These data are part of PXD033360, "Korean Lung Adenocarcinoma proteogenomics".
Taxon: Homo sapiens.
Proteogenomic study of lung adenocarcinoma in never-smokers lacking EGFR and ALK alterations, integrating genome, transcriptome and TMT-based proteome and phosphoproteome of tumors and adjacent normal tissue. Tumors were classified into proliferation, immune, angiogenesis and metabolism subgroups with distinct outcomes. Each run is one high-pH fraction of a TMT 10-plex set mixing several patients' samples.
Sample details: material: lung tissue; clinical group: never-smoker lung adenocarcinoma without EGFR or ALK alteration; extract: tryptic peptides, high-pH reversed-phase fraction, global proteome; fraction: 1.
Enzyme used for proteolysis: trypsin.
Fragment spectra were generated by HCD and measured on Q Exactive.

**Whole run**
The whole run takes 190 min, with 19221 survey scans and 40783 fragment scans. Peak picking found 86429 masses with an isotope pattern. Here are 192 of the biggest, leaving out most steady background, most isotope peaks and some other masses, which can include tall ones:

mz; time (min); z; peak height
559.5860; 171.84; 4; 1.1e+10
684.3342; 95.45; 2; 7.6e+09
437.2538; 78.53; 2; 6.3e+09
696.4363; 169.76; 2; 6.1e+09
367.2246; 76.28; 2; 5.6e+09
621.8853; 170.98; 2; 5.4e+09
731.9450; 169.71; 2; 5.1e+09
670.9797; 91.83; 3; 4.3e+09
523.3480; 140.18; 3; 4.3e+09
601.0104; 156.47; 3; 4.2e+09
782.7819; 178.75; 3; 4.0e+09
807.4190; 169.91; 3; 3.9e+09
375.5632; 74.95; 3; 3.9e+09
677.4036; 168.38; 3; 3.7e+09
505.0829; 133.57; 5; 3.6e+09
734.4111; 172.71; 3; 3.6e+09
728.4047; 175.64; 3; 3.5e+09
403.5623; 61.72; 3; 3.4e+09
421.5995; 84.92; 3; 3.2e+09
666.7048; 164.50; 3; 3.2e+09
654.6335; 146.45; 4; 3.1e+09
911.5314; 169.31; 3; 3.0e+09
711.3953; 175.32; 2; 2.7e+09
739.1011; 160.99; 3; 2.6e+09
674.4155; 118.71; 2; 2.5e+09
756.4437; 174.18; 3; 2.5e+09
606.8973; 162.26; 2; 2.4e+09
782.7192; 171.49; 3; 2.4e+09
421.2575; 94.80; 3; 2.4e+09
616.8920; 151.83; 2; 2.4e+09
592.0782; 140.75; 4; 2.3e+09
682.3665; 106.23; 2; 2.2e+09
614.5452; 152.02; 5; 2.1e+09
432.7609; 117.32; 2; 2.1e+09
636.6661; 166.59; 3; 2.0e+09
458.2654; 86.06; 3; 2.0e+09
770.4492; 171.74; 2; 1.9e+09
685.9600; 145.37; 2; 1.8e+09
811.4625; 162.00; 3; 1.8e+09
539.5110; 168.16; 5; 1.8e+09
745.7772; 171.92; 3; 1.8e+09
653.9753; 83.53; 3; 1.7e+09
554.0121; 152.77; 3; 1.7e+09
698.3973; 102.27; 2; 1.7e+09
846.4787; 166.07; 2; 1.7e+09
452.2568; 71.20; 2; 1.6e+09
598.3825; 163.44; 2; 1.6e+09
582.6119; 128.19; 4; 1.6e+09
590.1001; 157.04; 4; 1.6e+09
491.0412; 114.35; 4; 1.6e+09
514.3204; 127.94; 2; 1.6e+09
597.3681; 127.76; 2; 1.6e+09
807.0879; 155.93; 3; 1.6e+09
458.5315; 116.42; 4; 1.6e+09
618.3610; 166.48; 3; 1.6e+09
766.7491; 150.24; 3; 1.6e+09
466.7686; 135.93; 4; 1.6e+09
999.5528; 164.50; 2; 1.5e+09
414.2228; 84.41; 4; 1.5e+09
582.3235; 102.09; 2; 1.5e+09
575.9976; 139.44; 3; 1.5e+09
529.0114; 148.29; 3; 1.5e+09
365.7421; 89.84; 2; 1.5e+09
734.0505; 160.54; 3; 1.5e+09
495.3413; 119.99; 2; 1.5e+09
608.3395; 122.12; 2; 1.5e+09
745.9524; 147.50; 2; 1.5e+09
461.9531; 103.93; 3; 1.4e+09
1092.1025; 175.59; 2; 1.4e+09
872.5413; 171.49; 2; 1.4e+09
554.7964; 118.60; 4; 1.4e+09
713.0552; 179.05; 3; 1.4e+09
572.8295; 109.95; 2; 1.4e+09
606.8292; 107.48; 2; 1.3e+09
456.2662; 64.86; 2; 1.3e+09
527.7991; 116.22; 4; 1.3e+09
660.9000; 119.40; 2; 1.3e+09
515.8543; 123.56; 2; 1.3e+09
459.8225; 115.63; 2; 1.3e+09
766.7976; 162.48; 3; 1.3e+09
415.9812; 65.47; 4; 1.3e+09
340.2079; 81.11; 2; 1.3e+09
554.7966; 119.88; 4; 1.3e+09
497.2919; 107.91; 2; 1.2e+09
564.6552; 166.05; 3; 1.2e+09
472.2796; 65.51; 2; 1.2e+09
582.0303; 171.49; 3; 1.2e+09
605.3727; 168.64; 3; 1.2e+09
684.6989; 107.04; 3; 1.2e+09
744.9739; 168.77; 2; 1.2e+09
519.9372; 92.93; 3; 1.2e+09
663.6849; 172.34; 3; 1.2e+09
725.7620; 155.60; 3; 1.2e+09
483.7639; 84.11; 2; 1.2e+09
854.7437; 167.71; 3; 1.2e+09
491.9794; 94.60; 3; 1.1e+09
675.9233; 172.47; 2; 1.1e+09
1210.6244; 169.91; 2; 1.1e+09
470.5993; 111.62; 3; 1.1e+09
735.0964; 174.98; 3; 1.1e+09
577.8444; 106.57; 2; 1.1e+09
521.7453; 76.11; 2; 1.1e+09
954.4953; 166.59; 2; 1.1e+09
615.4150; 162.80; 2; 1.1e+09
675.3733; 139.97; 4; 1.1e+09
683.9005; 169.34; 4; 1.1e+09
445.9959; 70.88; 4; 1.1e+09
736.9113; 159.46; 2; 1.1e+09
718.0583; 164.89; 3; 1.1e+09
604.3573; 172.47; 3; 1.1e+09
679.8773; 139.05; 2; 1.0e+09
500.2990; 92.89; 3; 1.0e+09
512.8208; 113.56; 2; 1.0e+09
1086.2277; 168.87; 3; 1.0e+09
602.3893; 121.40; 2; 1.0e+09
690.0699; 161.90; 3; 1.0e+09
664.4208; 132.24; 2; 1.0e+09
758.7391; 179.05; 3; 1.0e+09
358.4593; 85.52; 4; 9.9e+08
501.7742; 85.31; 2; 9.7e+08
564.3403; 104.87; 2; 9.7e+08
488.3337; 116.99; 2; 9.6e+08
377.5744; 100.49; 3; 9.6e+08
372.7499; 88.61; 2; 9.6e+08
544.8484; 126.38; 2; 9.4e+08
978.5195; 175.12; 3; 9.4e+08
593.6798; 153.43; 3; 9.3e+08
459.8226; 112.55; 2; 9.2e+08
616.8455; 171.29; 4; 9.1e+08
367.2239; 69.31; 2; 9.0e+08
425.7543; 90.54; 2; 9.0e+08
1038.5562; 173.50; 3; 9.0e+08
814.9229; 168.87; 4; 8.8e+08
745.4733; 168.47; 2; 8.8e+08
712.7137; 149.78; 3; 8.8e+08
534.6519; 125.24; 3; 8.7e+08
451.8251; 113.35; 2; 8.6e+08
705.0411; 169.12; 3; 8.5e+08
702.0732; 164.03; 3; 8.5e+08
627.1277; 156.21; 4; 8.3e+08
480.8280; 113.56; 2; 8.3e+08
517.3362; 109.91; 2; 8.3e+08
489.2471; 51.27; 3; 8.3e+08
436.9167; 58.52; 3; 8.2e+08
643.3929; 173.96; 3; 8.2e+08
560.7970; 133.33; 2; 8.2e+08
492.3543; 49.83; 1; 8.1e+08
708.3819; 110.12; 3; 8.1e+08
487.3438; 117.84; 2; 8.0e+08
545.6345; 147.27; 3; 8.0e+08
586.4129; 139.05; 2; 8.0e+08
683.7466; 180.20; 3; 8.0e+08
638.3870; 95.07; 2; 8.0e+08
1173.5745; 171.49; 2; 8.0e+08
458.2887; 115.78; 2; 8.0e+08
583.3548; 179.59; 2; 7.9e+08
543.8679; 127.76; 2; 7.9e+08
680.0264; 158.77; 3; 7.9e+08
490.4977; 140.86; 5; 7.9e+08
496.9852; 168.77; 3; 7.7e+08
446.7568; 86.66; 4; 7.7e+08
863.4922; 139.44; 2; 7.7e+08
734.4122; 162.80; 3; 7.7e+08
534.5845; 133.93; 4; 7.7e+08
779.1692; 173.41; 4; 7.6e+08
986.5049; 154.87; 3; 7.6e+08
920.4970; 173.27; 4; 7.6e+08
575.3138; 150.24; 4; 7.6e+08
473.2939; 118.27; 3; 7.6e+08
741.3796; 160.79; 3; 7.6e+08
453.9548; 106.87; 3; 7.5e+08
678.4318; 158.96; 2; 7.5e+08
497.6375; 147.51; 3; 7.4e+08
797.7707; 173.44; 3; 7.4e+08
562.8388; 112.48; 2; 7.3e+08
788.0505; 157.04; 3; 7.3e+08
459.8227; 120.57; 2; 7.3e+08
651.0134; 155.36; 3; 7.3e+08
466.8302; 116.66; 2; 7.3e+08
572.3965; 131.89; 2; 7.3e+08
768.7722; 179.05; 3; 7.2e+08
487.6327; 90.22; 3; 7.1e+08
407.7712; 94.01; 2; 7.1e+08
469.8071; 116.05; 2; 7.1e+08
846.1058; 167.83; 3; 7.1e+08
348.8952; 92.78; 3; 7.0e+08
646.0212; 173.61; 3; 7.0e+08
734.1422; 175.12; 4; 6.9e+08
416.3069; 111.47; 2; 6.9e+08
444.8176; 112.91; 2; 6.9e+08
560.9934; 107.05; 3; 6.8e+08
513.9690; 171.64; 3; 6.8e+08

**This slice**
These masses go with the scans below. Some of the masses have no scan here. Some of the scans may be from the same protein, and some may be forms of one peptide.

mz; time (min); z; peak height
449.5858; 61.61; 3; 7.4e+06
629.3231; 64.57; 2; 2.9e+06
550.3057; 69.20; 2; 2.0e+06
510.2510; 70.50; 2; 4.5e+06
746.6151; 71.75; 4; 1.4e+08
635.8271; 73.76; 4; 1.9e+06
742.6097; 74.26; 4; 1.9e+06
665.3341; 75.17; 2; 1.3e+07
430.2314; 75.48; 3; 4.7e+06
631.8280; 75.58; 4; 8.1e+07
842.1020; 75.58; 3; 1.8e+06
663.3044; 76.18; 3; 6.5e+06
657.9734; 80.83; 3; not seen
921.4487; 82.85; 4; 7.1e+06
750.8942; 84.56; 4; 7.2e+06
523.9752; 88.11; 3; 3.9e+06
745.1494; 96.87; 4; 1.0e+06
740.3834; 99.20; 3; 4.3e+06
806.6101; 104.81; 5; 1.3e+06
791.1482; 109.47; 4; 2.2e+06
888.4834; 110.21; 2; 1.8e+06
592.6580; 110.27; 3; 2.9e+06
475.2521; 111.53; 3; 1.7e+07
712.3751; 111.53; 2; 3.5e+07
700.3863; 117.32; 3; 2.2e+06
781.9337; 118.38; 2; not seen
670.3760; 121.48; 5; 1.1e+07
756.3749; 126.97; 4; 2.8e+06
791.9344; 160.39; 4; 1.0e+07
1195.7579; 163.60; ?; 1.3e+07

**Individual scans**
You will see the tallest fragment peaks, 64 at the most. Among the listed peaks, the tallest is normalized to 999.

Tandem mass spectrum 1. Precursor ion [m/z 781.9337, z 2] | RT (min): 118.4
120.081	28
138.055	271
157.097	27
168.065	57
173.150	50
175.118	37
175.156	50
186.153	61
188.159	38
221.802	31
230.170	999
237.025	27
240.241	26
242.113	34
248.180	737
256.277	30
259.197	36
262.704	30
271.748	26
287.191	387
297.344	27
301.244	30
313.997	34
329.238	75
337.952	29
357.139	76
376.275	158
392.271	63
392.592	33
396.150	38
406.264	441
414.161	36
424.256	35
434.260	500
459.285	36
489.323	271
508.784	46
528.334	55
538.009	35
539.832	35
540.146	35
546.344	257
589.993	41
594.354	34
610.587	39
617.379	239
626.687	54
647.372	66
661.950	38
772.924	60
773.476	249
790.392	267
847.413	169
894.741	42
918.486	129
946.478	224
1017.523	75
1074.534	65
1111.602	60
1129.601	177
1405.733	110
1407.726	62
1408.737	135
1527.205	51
Peptide call: (+229.16)-GFP(+15.99)GADGVAGP(+15.99)K(+229.16), probable
Peak labels: 120.081 immonium F, 157.097 internal GV, 230.170 cleaved tag, 242.113 internal P(+15.99)GA, 259.197 a1, 287.191 b1, 357.139 internal P(+15.99)GAD, 376.275 y1, 406.264 a2, 414.161 internal P(+15.99)GADG, 434.260 b2, 489.323 y2, 508.784 y9^2, 528.334 y3-H2O, 546.344 y3, 617.379 y4, 772.924 precursor-H2O^2, 773.476 y6, 790.392 b6, 847.413 b7, 918.486 a8, 946.478 b8, 1017.523 b9, 1074.534 b10, 1111.602 y10-H2O, 1129.601 y10

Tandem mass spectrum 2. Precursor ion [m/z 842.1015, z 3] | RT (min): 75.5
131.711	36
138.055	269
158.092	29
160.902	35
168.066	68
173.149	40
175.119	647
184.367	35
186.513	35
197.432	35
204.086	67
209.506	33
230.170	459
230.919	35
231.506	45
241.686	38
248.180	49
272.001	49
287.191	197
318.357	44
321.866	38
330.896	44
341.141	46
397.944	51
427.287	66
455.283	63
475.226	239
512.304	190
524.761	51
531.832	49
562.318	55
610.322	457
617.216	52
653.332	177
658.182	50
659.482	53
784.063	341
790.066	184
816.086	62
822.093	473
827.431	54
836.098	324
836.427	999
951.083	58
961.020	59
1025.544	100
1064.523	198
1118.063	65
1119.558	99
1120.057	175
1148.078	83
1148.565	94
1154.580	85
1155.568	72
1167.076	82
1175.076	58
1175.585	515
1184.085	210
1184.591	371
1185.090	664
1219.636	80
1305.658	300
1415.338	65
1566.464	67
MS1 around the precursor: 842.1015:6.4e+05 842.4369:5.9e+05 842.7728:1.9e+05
Peptide call: (+229.16)-GPAGPQGPRGDK(+229.16)GETGEQGDR, probable
Peak labels: 158.092 y1-NH3, 175.119 y1, 230.170 cleaved tag, 287.191 b1, 427.287 a3, 455.283 b3, 475.226 y4, 512.304 b4, 610.322 b11^2, 653.332 y10^2, 836.098 precursor-H2O^3, 836.427 precursor-NH3^3, 961.020 b16^2, 1025.544 b17^2, 1119.558 y20^2, 1120.057 y20^2 13C, 1167.076 b20-NH3^2, 1175.585 b20^2, 1219.636 b11, 1305.658 y10

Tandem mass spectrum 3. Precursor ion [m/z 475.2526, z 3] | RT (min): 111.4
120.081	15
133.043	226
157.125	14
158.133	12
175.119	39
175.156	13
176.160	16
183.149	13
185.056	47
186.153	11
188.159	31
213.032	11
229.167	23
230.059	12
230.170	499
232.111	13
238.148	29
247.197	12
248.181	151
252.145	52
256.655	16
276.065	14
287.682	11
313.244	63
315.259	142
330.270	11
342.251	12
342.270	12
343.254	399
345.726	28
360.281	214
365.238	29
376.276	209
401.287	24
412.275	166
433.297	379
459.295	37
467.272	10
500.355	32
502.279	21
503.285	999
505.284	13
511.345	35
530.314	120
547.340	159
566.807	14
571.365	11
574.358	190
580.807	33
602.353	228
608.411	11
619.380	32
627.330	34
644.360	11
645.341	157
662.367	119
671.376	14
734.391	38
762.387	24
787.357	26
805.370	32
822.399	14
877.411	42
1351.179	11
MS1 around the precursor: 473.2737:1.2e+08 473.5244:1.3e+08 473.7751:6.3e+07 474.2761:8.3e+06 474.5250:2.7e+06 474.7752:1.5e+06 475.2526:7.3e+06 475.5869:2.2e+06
Peptide call: (+229.16)-IC(+57.02)VC(+57.02)DNGK(+229.16), confident
Peak labels: 133.043 immonium C(cam), 230.170 cleaved tag, 276.065 internal C(+57.02)D, 315.259 a1, 343.254 b1, 376.276 y1, 433.297 y2, 503.285 b2, 530.314 y3-NH3, 547.340 y3, 574.358 a3, 602.353 b3, 644.360 y4-H2O, 645.341 y4-NH3, 662.367 y4, 734.391 a4, 762.387 b4, 805.370 y5-NH3, 822.399 y5, 877.411 b5

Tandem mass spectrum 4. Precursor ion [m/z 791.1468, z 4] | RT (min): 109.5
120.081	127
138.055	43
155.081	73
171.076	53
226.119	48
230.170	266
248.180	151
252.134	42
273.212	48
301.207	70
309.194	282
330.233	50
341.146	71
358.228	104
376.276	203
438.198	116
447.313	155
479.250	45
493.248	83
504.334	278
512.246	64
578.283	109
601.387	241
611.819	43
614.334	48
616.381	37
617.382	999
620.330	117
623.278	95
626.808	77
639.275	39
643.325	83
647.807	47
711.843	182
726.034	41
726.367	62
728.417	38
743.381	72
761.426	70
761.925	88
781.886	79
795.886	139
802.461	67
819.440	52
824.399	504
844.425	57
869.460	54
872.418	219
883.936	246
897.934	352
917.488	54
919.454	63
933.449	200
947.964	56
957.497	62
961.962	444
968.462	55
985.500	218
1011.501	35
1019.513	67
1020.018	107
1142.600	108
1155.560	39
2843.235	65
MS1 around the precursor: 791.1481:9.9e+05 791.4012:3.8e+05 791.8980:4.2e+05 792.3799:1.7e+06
Peptide call: (+229.16)-GAP(+15.99)GDRGEP(+15.99)GPP(+15.99)GPAGFAGPPGADGQP(+15.99)GAK(+229.16), likely
Peak labels: 120.081 immonium F, 155.081 internal GP, 171.076 internal P(+15.99)G, 226.119 internal GPA, 230.170 cleaved tag, 252.134 internal GPP, 309.194 y4^2, 330.233 a2, 341.146 internal PGAD, 358.228 b2, 376.276 y1, 438.198 internal P(+15.99)GPP(+15.99)G, 447.313 y2, 493.248 b8^2, 504.334 y3, 578.283 b10^2, 611.819 y11-NH3^2, 617.382 y4, 620.330 y11^2, 626.808 b11^2, 643.325 b5, 711.843 b13^2, 728.417 y5-NH3, 795.886 b15^2, 802.461 y6, 824.399 b16^2, 897.934 b17^2, 917.488 y7, 933.449 b18^2, 961.962 b19^2, 968.462 b8-NH3, 1142.600 y10, 1155.560 b10

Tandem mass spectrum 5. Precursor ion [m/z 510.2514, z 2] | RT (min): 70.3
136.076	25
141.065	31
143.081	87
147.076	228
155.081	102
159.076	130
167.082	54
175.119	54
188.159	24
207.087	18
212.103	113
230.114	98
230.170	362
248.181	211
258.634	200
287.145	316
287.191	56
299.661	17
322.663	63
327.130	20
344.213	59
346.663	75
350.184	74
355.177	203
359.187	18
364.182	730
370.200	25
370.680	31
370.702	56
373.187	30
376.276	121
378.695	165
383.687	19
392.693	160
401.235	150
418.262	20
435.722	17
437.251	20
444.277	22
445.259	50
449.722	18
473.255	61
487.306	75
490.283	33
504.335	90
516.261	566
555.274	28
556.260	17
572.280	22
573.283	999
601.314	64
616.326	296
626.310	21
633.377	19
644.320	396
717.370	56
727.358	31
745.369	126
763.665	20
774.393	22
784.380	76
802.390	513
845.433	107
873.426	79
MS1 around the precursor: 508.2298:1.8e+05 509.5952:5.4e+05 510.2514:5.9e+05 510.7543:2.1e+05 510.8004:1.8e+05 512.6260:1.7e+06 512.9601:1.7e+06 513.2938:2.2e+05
Peptide call: (+229.16)-GNDGATGAAG, confident
Peak labels: 141.065 internal TG-H2O, 143.081 internal AA, 147.076 y2, 159.076 internal TG, 212.103 internal GAT-H2O, 230.114 internal GAT, 230.170 cleaved tag, 287.191 b1, 401.235 b2, 516.261 b3, 555.274 b4-H2O, 556.260 b4-NH3, 573.283 b4, 616.326 a5, 626.310 b5-H2O, 644.320 b5, 717.370 a6, 727.358 b6-H2O, 745.369 b6, 774.393 a7, 784.380 b7-H2O, 802.390 b7, 845.433 a8, 873.426 b8

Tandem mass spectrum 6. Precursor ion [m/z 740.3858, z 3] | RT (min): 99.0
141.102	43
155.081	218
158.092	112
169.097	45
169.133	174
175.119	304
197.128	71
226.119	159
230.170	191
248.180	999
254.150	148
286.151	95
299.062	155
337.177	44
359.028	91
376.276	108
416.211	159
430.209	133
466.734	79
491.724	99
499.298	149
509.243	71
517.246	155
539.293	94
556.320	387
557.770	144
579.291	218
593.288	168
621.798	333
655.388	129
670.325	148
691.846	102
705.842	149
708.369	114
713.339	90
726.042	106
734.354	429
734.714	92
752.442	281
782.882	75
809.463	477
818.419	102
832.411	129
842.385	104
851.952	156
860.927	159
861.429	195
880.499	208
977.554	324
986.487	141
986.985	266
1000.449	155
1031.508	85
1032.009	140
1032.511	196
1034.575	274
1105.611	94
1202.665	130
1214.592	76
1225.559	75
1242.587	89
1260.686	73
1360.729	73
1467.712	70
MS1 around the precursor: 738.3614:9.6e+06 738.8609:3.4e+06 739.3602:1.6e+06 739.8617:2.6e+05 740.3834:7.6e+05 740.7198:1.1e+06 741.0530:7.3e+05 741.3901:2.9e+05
Peptide call: (+229.16)-S(+27.99)GDRGETGPAGPAGPVGPVGAR, probable
Peak labels: 141.102 internal PA-CO, 155.081 internal GP, 158.092 y1-NH3, 169.097 internal PA, 169.133 internal PV-CO, 175.119 y1, 197.128 internal PV, 226.119 internal GPA, 230.170 cleaved tag, 254.150 internal GPV, 286.151 y3-NH3, 337.177 b4^2, 430.209 b6^2, 499.298 y5, 509.243 b8^2, 517.246 b3, 539.293 y6-NH3, 556.320 y6, 557.770 b9^2, 593.288 b10^2, 621.798 b11^2, 655.388 y7, 670.325 b12^2, 705.842 b13^2, 713.339 b5-NH3, 734.354 b14^2, 734.714 precursor-NH3^3, 752.442 y8, 782.882 b15^2, 809.463 y9, 832.411 b16^2, 842.385 b6-NH3, 851.952 y19^2, 860.927 b17^2, 861.429 b17^2 13C, 880.499 y10, 977.554 y11, 1000.449 b8-NH3, 1034.575 y12, 1105.611 y13, 1202.665 y14, 1214.592 a11, 1225.559 b11-NH3, 1242.587 b11, 1360.729 y16, 1467.712 b14

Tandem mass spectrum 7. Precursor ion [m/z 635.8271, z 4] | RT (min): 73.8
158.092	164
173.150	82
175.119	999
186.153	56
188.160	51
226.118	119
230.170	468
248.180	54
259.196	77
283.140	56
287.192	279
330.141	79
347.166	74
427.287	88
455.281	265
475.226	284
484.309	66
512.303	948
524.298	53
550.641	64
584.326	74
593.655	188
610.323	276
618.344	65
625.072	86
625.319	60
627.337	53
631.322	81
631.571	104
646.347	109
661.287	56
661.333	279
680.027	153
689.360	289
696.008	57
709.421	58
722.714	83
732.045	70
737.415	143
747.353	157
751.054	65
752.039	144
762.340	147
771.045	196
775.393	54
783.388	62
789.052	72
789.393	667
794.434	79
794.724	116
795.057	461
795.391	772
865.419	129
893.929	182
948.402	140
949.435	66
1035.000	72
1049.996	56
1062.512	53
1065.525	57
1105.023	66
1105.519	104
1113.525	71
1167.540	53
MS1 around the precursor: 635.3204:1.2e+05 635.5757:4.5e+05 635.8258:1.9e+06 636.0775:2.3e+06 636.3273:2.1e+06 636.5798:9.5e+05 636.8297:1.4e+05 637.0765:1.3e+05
Peptide call: no peptide assigned

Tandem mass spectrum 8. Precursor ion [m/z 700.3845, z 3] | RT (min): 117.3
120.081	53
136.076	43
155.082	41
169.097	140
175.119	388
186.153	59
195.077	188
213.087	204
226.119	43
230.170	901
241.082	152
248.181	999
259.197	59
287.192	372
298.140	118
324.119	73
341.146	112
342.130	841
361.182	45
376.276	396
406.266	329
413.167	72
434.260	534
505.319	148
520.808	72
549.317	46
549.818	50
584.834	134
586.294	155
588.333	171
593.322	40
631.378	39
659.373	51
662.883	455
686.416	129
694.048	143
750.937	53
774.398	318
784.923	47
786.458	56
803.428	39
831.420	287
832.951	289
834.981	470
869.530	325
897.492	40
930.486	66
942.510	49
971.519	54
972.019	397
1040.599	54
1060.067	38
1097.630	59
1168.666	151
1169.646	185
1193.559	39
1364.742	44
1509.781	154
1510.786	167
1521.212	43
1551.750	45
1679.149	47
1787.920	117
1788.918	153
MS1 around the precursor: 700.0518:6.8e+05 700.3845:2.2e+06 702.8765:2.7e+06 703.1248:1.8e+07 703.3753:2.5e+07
Peptide call: (+229.16)-GFPGADGVAGPK(+229.16)GPAGER selected as M+1, confident
Peak labels: 120.081 immonium F, 175.119 y1, 226.119 internal PGA, 230.170 cleaved tag, 259.197 a1, 287.192 b1, 341.146 internal PGAD, 361.182 y3, 406.266 a2, 434.260 b2, 520.808 y8^2, 549.317 y9^2, 549.818 y9^2 13C, 584.834 y10^2, 586.294 y6, 588.333 b4, 631.378 a5, 659.373 b5, 662.883 y12^2, 694.048 precursor-H2O^3, 774.398 b6, 803.428 a7, 831.420 b7, 832.951 y16^2, 930.486 b8, 1040.599 y8, 1097.630 y9, 1168.666 y10

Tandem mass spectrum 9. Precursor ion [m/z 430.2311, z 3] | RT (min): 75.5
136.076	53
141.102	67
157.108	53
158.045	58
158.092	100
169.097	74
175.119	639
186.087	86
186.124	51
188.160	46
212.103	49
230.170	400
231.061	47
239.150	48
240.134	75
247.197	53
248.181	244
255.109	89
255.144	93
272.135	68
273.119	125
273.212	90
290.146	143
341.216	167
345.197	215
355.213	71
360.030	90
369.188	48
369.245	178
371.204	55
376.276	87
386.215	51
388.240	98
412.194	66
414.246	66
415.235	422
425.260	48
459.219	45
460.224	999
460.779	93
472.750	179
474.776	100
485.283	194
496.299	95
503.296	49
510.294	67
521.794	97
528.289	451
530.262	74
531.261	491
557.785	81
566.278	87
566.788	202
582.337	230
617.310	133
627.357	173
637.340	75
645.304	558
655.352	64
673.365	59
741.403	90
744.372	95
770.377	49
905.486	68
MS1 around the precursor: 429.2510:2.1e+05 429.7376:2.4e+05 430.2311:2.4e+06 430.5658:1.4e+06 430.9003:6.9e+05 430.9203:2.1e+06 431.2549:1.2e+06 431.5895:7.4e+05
Peptide call: (+229.16)-DDANVVRDR, confident
Peak labels: 157.108 y1-H2O, 158.092 y1-NH3, 175.119 y1, 186.087 internal AN, 230.170 cleaved tag, 272.135 y2-H2O, 273.119 y2-NH3, 290.146 y2, 345.197 b1, 371.204 y6-NH3^2, 415.235 y7^2, 460.224 b2, 472.750 y8^2, 528.289 y4-NH3, 531.261 b3, 557.785 b8^2, 617.310 a4, 627.357 y5-NH3, 645.304 b4, 741.403 y6-NH3, 744.372 b5

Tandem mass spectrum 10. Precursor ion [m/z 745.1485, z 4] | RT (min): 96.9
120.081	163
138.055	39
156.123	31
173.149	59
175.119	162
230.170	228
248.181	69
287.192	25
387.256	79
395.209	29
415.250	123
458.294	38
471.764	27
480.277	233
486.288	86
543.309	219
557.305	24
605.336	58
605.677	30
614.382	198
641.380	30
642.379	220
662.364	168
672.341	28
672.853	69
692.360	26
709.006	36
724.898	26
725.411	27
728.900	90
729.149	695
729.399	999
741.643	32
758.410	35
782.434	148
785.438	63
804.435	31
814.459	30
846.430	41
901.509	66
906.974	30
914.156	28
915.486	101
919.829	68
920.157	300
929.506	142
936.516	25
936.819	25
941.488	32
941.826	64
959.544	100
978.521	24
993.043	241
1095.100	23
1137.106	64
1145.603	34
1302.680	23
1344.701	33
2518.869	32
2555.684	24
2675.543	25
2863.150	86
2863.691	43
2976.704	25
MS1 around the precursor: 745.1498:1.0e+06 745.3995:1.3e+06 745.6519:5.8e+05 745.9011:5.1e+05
Peptide call: (+229.16)-GQAGVM(+15.99)GFP(+15.99)GP(+15.99)K(+229.16)GAAGEP(+15.99)GK(+229.16)AGER, likely
Peak labels: 120.081 immonium F, 175.119 y1, 230.170 cleaved tag, 287.192 b1, 387.256 a2, 415.250 b2, 458.294 a3, 471.764 y7-NH3^2, 480.277 y7^2, 486.288 b3, 543.309 b4, 605.677 y14^3, 614.382 a5, 641.380 internal P(+15.99)GP(+15.99)K(+229.16), 642.379 b5, 662.364 y16^3, 672.853 y12^2, 725.411 b6-CH4SO, 729.149 precursor-CH4SO^4, 729.399 precursor-CH4SO^4 13C, 782.434 b7-CH4SO, 785.438 internal P(+15.99)GK(+229.16)AGE, 846.430 b7, 929.506 b8-CH4SO, 936.516 y15^2, 959.544 y7, 993.043 y16^2, 1095.100 y18^2, 1145.603 y9, 1344.701 y12

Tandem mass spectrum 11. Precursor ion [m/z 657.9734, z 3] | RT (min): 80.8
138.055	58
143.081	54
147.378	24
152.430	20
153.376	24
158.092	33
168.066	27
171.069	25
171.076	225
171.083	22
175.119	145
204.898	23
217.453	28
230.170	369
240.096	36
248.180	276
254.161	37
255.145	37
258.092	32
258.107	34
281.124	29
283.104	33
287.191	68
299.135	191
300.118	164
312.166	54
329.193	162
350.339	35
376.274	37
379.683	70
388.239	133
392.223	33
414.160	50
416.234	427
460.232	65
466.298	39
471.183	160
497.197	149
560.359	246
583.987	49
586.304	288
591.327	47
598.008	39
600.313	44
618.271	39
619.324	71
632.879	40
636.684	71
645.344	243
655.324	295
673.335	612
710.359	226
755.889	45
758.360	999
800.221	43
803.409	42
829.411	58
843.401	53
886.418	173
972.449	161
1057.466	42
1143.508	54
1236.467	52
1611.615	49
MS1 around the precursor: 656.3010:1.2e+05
Peptide call: (+229.16)-GEP(+15.99)GSP(+15.99)GENGAP(+15.99)GQMGPR, likely
Peak labels: 143.081 internal P(+15.99)G-CO, 158.092 y1-NH3, 171.076 internal P(+15.99)G, 175.119 y1, 230.170 cleaved tag, 240.096 internal P(+15.99)GS-H2O, 254.161 y2-H2O, 255.145 y2-NH3, 258.107 internal P(+15.99)GS, 287.191 b1, 299.135 internal P(+15.99)GQ, 300.118 internal EP(+15.99)G, 312.166 y3-NH3, 329.193 y3, 379.683 y7^2, 388.239 a2, 414.160 internal P(+15.99)GEN, 416.234 b2, 460.232 y4, 471.183 internal P(+15.99)GENG, 586.304 b4, 645.344 a5, 655.324 b5-H2O, 673.335 b5, 758.360 y7, 843.401 b7, 886.418 y9, 972.449 b8, 1143.508 b10

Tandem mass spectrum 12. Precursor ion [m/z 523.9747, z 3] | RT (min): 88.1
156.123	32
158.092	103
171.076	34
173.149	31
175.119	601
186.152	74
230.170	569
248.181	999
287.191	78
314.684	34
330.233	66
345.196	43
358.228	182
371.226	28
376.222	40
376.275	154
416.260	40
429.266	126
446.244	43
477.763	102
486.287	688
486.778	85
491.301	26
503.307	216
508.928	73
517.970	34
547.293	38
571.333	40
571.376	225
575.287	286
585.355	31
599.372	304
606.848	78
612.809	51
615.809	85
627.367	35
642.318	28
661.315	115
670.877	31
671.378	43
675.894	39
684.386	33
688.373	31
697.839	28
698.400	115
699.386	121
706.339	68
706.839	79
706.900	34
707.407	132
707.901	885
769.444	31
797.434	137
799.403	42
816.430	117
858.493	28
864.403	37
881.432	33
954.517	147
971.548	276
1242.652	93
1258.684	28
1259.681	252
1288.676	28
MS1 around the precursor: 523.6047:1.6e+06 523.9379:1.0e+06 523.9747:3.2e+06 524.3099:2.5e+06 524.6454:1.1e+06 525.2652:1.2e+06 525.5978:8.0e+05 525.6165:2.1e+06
Peptide call: (+229.16)-GAAGLP(+15.99)GPK(+229.16)GDR, probable
Peak labels: 158.092 y1-NH3, 175.119 y1, 230.170 cleaved tag, 287.191 b1, 330.233 a2, 358.228 b2, 429.266 b3, 477.763 y7-NH3^2, 486.287 b4, 517.970 precursor-H2O^3, 571.333 y9^2, 571.376 a5, 599.372 b5, 606.848 y10^2, 627.367 internal PK(+229.16)GD, 698.400 b11^2, 769.444 b7, 797.434 internal P(+15.99)GPK(+229.16)GD, 858.493 y6, 954.517 y7-NH3, 971.548 y7

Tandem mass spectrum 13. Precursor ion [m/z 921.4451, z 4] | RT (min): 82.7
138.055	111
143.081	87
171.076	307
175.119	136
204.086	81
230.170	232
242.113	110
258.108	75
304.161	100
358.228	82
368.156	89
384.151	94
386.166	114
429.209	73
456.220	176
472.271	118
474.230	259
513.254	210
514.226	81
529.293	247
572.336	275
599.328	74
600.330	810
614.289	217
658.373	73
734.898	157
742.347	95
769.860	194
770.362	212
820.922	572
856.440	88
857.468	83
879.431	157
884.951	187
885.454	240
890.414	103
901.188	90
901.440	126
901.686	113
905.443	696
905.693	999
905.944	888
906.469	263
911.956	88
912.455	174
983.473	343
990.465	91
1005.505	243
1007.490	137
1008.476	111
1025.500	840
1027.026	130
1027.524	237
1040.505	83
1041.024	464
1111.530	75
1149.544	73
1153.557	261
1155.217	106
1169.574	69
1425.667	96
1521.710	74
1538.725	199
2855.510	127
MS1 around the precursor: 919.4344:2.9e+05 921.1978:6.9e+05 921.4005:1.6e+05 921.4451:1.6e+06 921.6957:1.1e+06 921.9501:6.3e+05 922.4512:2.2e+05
Peptide call: (+229.16)-GANGAPGNDGAK(+229.16)GDAGAP(+15.99)GAP(+15.99)GSQGAP(+15.99)GLQGM(+15.99)P(+15.99)GER, possible
Peak labels: 175.119 y1, 230.170 cleaved tag, 242.113 internal GAP(+15.99), 258.108 internal P(+15.99)GS, 304.161 y2, 358.228 b2, 384.151 internal PGND, 386.166 internal P(+15.99)GSQ, 456.220 y4-H2O, 472.271 b3, 474.230 y4, 514.226 internal P(+15.99)GSQGA, 529.293 b4, 572.336 a5, 600.330 b5, 614.289 y6-CH4SO, 734.898 b12^2, 742.347 y7-CH4SO, 820.922 b14^2, 856.440 b15^2, 884.951 b16^2, 885.454 b16^2 13C, 905.443 precursor-CH4SO^4, 905.693 precursor-CH4SO^4 13C, 905.944 precursor-CH4SO^4 13C2, 911.956 b17-NH3^2, 912.455 y9-CH4SO, 983.473 b9, 1005.505 b19^2, 1025.500 y10-CH4SO, 1041.024 b20^2, 1111.530 b11, 1153.557 y12-CH4SO, 1169.574 b23^2, 1425.667 y15-CH4SO, 1538.725 y16-CH4SO

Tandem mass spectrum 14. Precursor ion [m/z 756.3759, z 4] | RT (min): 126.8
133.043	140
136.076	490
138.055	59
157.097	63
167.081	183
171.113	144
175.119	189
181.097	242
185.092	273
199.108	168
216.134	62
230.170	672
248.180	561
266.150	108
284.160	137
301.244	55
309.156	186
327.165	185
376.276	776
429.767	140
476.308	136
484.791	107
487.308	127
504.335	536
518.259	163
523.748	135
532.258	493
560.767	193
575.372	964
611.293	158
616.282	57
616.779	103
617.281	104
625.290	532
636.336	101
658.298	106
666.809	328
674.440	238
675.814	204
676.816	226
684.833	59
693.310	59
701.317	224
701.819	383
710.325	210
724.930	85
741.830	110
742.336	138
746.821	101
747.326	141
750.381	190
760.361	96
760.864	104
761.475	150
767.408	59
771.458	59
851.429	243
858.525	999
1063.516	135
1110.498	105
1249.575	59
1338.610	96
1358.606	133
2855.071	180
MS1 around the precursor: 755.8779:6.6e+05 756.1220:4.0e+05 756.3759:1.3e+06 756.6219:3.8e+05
Peptide call: (+229.16)-VFC(+57.02)NM(+15.99)ETGETC(+57.02)VYPTQPSVAQK(+229.16) selected as M+2, probable
Peak labels: 133.043 immonium C(cam), 136.076 immonium Y, 230.170 cleaved tag, 266.150 internal PSV-H2O, 284.160 internal PSV, 301.244 a1, 309.156 internal PTQ-H2O, 327.165 internal PTQ, 376.276 y1, 429.767 y6^2, 476.308 b2, 484.791 y7-H2O^2, 487.308 y2-NH3, 504.335 y2, 575.372 y3, 636.336 b3, 674.440 y4, 750.381 b4, 761.475 y5, 858.525 y6, 1249.575 b9-CH4SO

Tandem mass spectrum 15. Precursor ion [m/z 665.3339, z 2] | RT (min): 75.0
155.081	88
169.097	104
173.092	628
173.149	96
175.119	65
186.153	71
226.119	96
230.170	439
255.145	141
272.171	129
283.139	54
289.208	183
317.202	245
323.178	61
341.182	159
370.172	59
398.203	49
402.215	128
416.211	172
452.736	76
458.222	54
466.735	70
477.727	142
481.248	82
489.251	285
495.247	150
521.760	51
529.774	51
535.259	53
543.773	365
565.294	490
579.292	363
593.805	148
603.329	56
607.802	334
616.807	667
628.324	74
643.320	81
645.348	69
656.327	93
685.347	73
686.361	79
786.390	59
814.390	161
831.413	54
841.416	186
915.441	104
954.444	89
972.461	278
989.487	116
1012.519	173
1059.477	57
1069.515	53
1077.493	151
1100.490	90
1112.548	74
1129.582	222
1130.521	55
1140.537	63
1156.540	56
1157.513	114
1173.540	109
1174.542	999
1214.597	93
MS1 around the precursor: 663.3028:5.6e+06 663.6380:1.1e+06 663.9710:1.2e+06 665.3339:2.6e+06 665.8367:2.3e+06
Peptide call: (+229.16)-SGDRGETGPAGP, confident
Peak labels: 155.081 y2-H2O, 169.097 internal PA, 173.092 y2, 226.119 y3-H2O, 230.170 cleaved tag, 283.139 internal GPAG, 289.208 a1, 317.202 b1, 341.182 y4, 398.203 y5, 416.211 b6^2, 458.222 b7-NH3^2, 466.735 b7^2, 489.251 b3, 495.247 b8^2, 535.259 b9-NH3^2, 543.773 b9^2, 579.292 b10^2, 607.802 b11^2, 628.324 b4-NH3, 645.348 b4, 656.327 precursor-H2O^2, 685.347 b5-NH3, 814.390 b6-NH3, 831.413 b6, 841.416 y9, 915.441 b7-NH3, 972.461 b8-NH3, 989.487 b8, 1069.515 b9-NH3, 1214.597 b11

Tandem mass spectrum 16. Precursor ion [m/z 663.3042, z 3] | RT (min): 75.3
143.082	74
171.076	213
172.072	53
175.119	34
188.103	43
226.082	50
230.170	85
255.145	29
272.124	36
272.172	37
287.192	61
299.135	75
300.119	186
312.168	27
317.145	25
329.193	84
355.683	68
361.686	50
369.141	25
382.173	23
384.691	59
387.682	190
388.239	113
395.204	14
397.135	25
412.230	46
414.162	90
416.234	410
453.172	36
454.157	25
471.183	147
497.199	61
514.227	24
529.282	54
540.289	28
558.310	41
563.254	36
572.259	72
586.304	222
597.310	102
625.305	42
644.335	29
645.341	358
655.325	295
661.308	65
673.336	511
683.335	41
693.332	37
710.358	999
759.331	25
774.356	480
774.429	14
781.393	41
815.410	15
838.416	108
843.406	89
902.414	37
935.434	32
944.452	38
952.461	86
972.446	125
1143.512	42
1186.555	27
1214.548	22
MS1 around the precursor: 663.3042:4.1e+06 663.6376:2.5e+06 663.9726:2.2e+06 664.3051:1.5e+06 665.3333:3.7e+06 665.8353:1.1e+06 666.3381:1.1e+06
Peptide call: (+229.16)-GEP(+15.99)GSP(+15.99)GENGAP(+15.99)GQM(+15.99)GPR, likely
Peak labels: 143.082 internal P(+15.99)G-CO, 171.076 internal P(+15.99)G, 172.072 internal NG, 175.119 y1, 230.170 cleaved tag, 255.145 y2-NH3, 272.172 y2, 287.192 b1, 299.135 internal P(+15.99)GQ, 300.119 internal EP(+15.99)G, 312.168 y3-NH3, 329.193 y3, 355.683 y7-CH4SO^2, 387.682 y7^2, 388.239 a2, 412.230 y4-CH4SO, 414.162 internal P(+15.99)GEN, 416.234 b2, 471.183 internal P(+15.99)GENG, 529.282 b3, 540.289 y5-CH4SO, 558.310 a4, 586.304 b4, 597.310 y6-CH4SO, 645.341 a5, 655.325 b5-H2O, 661.308 y6, 673.336 b5, 710.358 y7-CH4SO, 774.356 y7, 781.393 y8-CH4SO, 815.410 a7, 838.416 y9-CH4SO, 843.406 b7, 902.414 y9, 944.452 a8, 952.461 y10-CH4SO, 972.446 b8, 1143.512 b10, 1186.555 a11, 1214.548 b11

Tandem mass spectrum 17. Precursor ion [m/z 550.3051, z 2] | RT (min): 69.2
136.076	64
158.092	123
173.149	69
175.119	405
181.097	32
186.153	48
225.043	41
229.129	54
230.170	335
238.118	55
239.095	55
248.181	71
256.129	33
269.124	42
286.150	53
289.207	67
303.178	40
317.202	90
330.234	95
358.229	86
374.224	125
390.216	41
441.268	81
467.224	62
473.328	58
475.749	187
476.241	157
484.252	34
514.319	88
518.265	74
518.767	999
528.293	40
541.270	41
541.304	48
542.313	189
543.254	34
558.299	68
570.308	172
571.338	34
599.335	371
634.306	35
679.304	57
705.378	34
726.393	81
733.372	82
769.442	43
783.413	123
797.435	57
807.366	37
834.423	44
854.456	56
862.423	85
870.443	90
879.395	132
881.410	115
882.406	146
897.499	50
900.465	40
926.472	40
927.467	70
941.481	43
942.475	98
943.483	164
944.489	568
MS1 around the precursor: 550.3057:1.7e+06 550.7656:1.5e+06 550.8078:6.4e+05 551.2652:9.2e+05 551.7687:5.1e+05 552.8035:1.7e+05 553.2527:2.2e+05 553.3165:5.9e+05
Peptide call: (+229.16)-SGPAGPTGAR, confident
Peak labels: 158.092 y1-NH3, 175.119 y1, 229.129 y2-NH3, 230.170 cleaved tag, 238.118 internal GPT-H2O, 256.129 internal GPT, 286.150 y3-NH3, 289.207 a1, 303.178 y3, 317.202 b1, 374.224 b2, 484.252 y5-NH3, 514.319 a4, 541.270 y6-NH3, 541.304 precursor-H2O^2, 542.313 b4, 558.299 y6, 571.338 a5, 599.335 b5, 726.393 y8, 769.442 a7, 783.413 y9, 797.435 b7, 854.456 b8

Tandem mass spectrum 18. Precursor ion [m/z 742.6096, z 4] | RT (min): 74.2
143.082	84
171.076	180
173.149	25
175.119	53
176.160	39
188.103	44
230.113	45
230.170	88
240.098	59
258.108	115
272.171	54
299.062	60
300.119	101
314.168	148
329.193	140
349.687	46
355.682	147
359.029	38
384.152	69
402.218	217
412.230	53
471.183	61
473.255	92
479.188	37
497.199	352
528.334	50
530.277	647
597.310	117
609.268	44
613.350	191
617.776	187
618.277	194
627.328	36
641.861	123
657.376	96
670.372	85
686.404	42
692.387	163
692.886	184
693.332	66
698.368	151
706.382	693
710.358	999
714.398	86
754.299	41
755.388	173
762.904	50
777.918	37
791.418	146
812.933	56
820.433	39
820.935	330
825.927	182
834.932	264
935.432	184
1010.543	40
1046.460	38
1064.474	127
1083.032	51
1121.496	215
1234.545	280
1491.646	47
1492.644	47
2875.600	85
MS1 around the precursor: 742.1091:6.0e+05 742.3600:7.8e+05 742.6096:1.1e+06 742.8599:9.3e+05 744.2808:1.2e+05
Peptide call: (+229.16)-GDAGPAGP(+15.99)K(+229.16)GEP(+15.99)GSP(+15.99)GENGAP(+15.99)GQMGPR, possible or (+229.16)-GDAGPAGP(+15.99)K(+229.16)GEP(+15.99)GSP(+15.99)GENGAPGQM(+15.99)GPR, unlikely or (+229.16)-GDAGPAGP(+15.99)K(+229.16)GEP(+15.99)GSPGENGAP(+15.99)GQM(+15.99)GPR, unlikely
Peak labels, assuming the first: 175.119 y1, 230.170 cleaved tag, 240.098 internal P(+15.99)GS-H2O, 258.108 internal P(+15.99)GS, 272.171 y2, 300.119 internal GEP(+15.99), 329.193 y3, 402.218 b2, 471.183 internal P(+15.99)GENG, 473.255 b3, 528.334 internal GP(+15.99)K(+229.16), 530.277 b4, 613.350 b9^2, 627.328 b5, 641.861 b10^2, 657.376 internal P(+15.99)K(+229.16)GE, 670.372 a6, 698.368 b6, 706.382 b11^2, 755.388 b7, 762.904 b12^2, 791.418 b13^2, 825.927 b14-H2O^2, 834.932 b14^2

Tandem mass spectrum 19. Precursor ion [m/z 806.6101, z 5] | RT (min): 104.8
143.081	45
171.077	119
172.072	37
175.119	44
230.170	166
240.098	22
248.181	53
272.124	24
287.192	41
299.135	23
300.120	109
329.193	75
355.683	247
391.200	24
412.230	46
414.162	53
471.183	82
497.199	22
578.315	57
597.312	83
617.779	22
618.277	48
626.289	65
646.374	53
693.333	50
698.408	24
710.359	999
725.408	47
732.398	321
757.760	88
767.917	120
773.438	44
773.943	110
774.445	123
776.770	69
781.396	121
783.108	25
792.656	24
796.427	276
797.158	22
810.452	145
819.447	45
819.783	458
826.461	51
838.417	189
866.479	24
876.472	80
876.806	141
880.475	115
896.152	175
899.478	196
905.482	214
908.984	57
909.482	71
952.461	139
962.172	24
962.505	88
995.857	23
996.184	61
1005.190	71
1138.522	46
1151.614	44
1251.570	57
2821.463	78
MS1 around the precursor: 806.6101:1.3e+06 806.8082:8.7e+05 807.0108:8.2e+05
Peptide call: unassigned

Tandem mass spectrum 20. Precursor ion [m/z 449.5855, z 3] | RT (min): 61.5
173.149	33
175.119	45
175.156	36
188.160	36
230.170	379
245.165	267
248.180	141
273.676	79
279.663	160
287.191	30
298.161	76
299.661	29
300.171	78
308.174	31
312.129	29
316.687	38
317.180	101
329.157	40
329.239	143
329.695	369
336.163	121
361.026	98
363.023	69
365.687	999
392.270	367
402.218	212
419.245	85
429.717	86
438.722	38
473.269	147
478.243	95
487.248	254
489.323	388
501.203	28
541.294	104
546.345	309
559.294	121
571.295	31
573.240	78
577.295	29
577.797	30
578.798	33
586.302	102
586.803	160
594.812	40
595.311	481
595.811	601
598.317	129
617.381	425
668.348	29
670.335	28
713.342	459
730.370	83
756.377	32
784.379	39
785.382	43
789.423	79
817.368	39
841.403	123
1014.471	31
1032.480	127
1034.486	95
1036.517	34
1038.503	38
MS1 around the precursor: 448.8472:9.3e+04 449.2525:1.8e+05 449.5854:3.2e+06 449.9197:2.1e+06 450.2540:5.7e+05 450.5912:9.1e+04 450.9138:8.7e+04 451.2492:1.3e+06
Peptide call: (+229.16)-GDRGDAGP(+15.99)K(+229.16), probable
Peak labels: 230.170 cleaved tag, 245.165 y2^2, 273.676 y3^2, 279.663 b3^2, 287.191 b1, 299.661 b4-NH3^2, 308.174 b4^2, 329.157 internal DRG, 365.687 b5^2, 402.218 b2, 429.717 b7^2, 473.269 y7^2, 489.323 y2, 541.294 b3-NH3, 546.345 y3, 598.317 b4-NH3, 617.381 y4, 713.342 b5-NH3, 730.370 b5, 784.379 b6-NH3, 789.423 y6, 841.403 b7-NH3

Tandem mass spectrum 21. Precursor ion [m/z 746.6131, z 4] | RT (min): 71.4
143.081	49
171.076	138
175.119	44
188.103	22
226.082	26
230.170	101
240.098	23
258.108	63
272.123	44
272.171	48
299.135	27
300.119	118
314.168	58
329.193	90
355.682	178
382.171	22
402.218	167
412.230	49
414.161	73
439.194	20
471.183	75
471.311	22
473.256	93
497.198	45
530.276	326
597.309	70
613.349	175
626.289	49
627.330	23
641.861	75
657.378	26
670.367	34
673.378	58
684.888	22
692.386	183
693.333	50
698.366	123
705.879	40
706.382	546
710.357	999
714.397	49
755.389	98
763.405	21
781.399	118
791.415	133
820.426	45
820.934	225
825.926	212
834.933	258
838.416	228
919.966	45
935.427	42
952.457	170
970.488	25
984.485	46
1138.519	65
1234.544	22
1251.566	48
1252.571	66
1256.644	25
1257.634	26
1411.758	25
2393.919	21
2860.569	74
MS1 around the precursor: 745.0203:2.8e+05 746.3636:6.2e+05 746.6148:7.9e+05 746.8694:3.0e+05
Peptide call: (+229.16)-GDAGPAGP(+15.99)K(+229.16)GEP(+15.99)GSP(+15.99)GENGAP(+15.99)GQM(+15.99)GPR, likely
Peak labels: 175.119 y1, 230.170 cleaved tag, 240.098 internal P(+15.99)GS-H2O, 258.108 internal P(+15.99)GS, 272.171 y2, 299.135 internal P(+15.99)GQ, 300.119 internal GEP(+15.99), 329.193 y3, 402.218 b2, 412.230 y4-CH4SO, 414.161 internal P(+15.99)GEN, 471.183 internal P(+15.99)GENG, 473.256 b3, 530.276 b4, 597.309 y6-CH4SO, 613.349 b9^2, 627.330 b5, 641.861 b10^2, 657.378 internal P(+15.99)K(+229.16)GE, 670.367 a6, 698.366 b6, 706.382 b11^2, 710.357 y7-CH4SO, 755.389 b7, 781.399 y8-CH4SO, 791.415 b13^2, 825.926 b14-H2O^2, 834.933 b14^2, 838.416 y9-CH4SO, 919.966 b16^2, 952.457 y10-CH4SO, 984.485 b17^2, 1138.519 y12-CH4SO, 1251.566 y13-CH4SO, 1252.571 y13-CH4SO 13C, 1411.758 b11

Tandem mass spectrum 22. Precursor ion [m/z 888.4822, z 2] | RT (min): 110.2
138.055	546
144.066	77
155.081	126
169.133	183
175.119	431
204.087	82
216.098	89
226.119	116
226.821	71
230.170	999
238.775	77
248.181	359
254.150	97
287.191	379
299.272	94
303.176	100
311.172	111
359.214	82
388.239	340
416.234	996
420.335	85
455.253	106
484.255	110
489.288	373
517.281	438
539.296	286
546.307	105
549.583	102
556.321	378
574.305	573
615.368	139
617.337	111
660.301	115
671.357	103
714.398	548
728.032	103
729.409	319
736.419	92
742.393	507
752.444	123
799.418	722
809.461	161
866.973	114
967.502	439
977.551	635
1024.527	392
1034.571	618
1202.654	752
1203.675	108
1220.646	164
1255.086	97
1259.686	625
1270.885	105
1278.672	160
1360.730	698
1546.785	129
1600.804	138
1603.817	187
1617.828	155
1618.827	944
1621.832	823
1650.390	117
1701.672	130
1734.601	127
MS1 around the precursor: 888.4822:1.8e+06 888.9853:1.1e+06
Relative to scan 6, this peptide measures about 443.19 Da lighter. The peaks in common include scan 6's y1, y6, y8, y9, y11, y12, y14 and y16. Shifted by that mass: scan 6's b11 to 799.418 (b7 here), b14 to 1024.527 (b10 here).
Peptide call: (+229.16)-GETGPAGPAGPVGPVGAR, confident
Peak labels: 155.081 internal GP, 175.119 y1, 226.119 internal GPA, 230.170 cleaved tag, 254.150 internal GPV, 287.191 b1, 303.176 y3, 311.172 internal GPVG, 388.239 a2, 416.234 b2, 517.281 b3, 539.296 y6-NH3, 546.307 a4, 556.321 y6, 574.305 b4, 671.357 b5, 714.398 a6, 742.393 b6, 752.444 y8, 799.418 b7, 809.461 y9, 967.502 b9, 977.551 y11, 1024.527 b10, 1034.571 y12, 1202.654 y14, 1220.646 b12, 1259.686 y15, 1360.730 y16

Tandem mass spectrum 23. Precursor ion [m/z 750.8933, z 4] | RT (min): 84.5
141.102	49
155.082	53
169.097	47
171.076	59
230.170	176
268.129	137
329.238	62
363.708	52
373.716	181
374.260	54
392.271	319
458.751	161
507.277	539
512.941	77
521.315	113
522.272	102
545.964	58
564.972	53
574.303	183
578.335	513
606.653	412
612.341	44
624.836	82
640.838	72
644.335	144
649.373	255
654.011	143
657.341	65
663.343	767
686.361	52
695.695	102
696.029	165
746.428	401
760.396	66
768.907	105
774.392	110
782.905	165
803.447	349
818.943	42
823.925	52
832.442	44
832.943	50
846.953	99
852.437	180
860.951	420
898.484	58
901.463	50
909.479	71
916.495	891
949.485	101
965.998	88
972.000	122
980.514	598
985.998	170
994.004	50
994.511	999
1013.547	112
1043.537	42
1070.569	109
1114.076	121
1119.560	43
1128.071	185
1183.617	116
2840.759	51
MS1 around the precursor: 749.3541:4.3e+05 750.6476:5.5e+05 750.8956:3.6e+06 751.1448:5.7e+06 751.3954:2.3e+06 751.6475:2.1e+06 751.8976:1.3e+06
Peptide call: unknown

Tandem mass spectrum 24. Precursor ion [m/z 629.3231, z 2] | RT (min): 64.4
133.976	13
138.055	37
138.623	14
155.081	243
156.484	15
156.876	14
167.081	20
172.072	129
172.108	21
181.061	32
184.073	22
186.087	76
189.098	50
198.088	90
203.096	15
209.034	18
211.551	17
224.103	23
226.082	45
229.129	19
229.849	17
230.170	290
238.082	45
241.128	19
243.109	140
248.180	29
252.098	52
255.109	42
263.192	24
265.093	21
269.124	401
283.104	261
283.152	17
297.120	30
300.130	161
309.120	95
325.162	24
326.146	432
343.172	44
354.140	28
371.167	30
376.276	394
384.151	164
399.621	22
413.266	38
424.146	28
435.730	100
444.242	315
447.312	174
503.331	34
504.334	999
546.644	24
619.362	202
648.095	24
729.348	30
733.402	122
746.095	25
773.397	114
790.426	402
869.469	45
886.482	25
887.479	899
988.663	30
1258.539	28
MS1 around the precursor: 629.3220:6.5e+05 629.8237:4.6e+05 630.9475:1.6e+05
Peptide call: GANGAPGNDGAK(+229.16), confident
Peak labels: 155.081 internal PG, 172.072 internal NG, 186.087 internal AN, 226.082 b3-NH3, 230.170 cleaved tag, 243.109 b3, 269.124 internal PGN, 283.104 b4-NH3, 300.130 b4, 343.172 a5, 354.140 b5-NH3, 371.167 b5, 376.276 y1, 384.151 internal PGND, 435.730 y7-NH3^2, 444.242 y7^2, 447.312 y2, 504.334 y3, 619.362 y4, 733.402 y5, 773.397 y6-NH3, 790.426 y6, 869.469 y7-H2O, 887.479 y7

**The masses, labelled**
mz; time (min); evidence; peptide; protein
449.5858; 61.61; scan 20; (+229.16)-GDRGDAGP(+15.99)K(+229.16); COL1A1
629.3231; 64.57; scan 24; GANGAPGNDGAK(+229.16); COL1A1
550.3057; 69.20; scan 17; (+229.16)-SGPAGPTGAR; COL1A1
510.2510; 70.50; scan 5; (+229.16)-GNDGATGAAG; COL1A1
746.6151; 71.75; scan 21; (+229.16)-GDAGPAGP(+15.99)K(+229.16)GEP(+15.99)GSP(+15.99)GENGAP(+15.99)GQM(+15.99)GPR (uncertain); COL1A1, if the peptide is right
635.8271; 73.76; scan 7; unknown; -
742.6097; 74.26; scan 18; (+229.16)-GDAGPAGP(+15.99)K(+229.16)GEP(+15.99)GSP(+15.99)GENGAP(+15.99)GQMGPR (only a guess); COL1A1, if the peptide is right
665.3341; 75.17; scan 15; (+229.16)-SGDRGETGPAGP; COL1A1
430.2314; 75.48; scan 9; (+229.16)-DDANVVRDR; COL1A1
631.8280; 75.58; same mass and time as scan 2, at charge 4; (+229.16)-GPAGPQGPRGDK(+229.16)GETGEQGDR; COL1A1
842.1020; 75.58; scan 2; (+229.16)-GPAGPQGPRGDK(+229.16)GETGEQGDR; COL1A1
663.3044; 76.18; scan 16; (+229.16)-GEP(+15.99)GSP(+15.99)GENGAP(+15.99)GQM(+15.99)GPR (uncertain); COL1A1, if the peptide is right
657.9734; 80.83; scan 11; (+229.16)-GEP(+15.99)GSP(+15.99)GENGAP(+15.99)GQMGPR (uncertain); COL1A1, if the peptide is right
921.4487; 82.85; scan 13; (+229.16)-GANGAPGNDGAK(+229.16)GDAGAP(+15.99)GAP(+15.99)GSQGAP(+15.99)GLQGM(+15.99)P(+15.99)GER (only a guess); COL1A1, if the peptide is right
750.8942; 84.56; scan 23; unknown; -
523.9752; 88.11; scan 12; (+229.16)-GAAGLP(+15.99)GPK(+229.16)GDR; COL1A1
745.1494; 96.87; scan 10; (+229.16)-GQAGVM(+15.99)GFP(+15.99)GP(+15.99)K(+229.16)GAAGEP(+15.99)GK(+229.16)AGER (uncertain); COL1A1, if the peptide is right
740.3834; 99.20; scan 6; (+229.16)-S(+27.99)GDRGETGPAGPAGPVGPVGAR; COL1A1
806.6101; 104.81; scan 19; unknown; -
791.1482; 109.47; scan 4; (+229.16)-GAP(+15.99)GDRGEP(+15.99)GPP(+15.99)GPAGFAGPPGADGQP(+15.99)GAK(+229.16) (uncertain); COL1A1, if the peptide is right
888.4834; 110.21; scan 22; (+229.16)-GETGPAGPAGPVGPVGAR; COL1A1
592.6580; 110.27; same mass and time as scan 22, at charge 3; (+229.16)-GETGPAGPAGPVGPVGAR; COL1A1
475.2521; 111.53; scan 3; (+229.16)-IC(+57.02)VC(+57.02)DNGK(+229.16); COL1A1
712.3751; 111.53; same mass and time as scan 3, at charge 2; (+229.16)-IC(+57.02)VC(+57.02)DNGK(+229.16); COL1A1
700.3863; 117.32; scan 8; (+229.16)-GFPGADGVAGPK(+229.16)GPAGER selected as M+1; COL1A1
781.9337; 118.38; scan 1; (+229.16)-GFP(+15.99)GADGVAGP(+15.99)K(+229.16); COL1A1
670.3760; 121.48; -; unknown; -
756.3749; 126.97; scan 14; (+229.16)-VFC(+57.02)NM(+15.99)ETGETC(+57.02)VYPTQPSVAQK(+229.16) selected as M+2; COL1A1
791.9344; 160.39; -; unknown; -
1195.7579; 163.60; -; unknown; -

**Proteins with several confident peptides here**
- Scans 1, 2, 3, 5, 6, 8, 9, 12, 14, 15, 17, 20, 22 and 24: 14 peptides of Collagen alpha-1(I) chain (COL1A1, P02452). These scans cover residues 60-67, 323-332, 494-511, 698-709, 734-751, 787-796, 1063-1105, 1219-1227 and 1289-1310 of its 1464 residues. Scans 4, 10, 11, 13, 16, 18 and 21 may belong here too.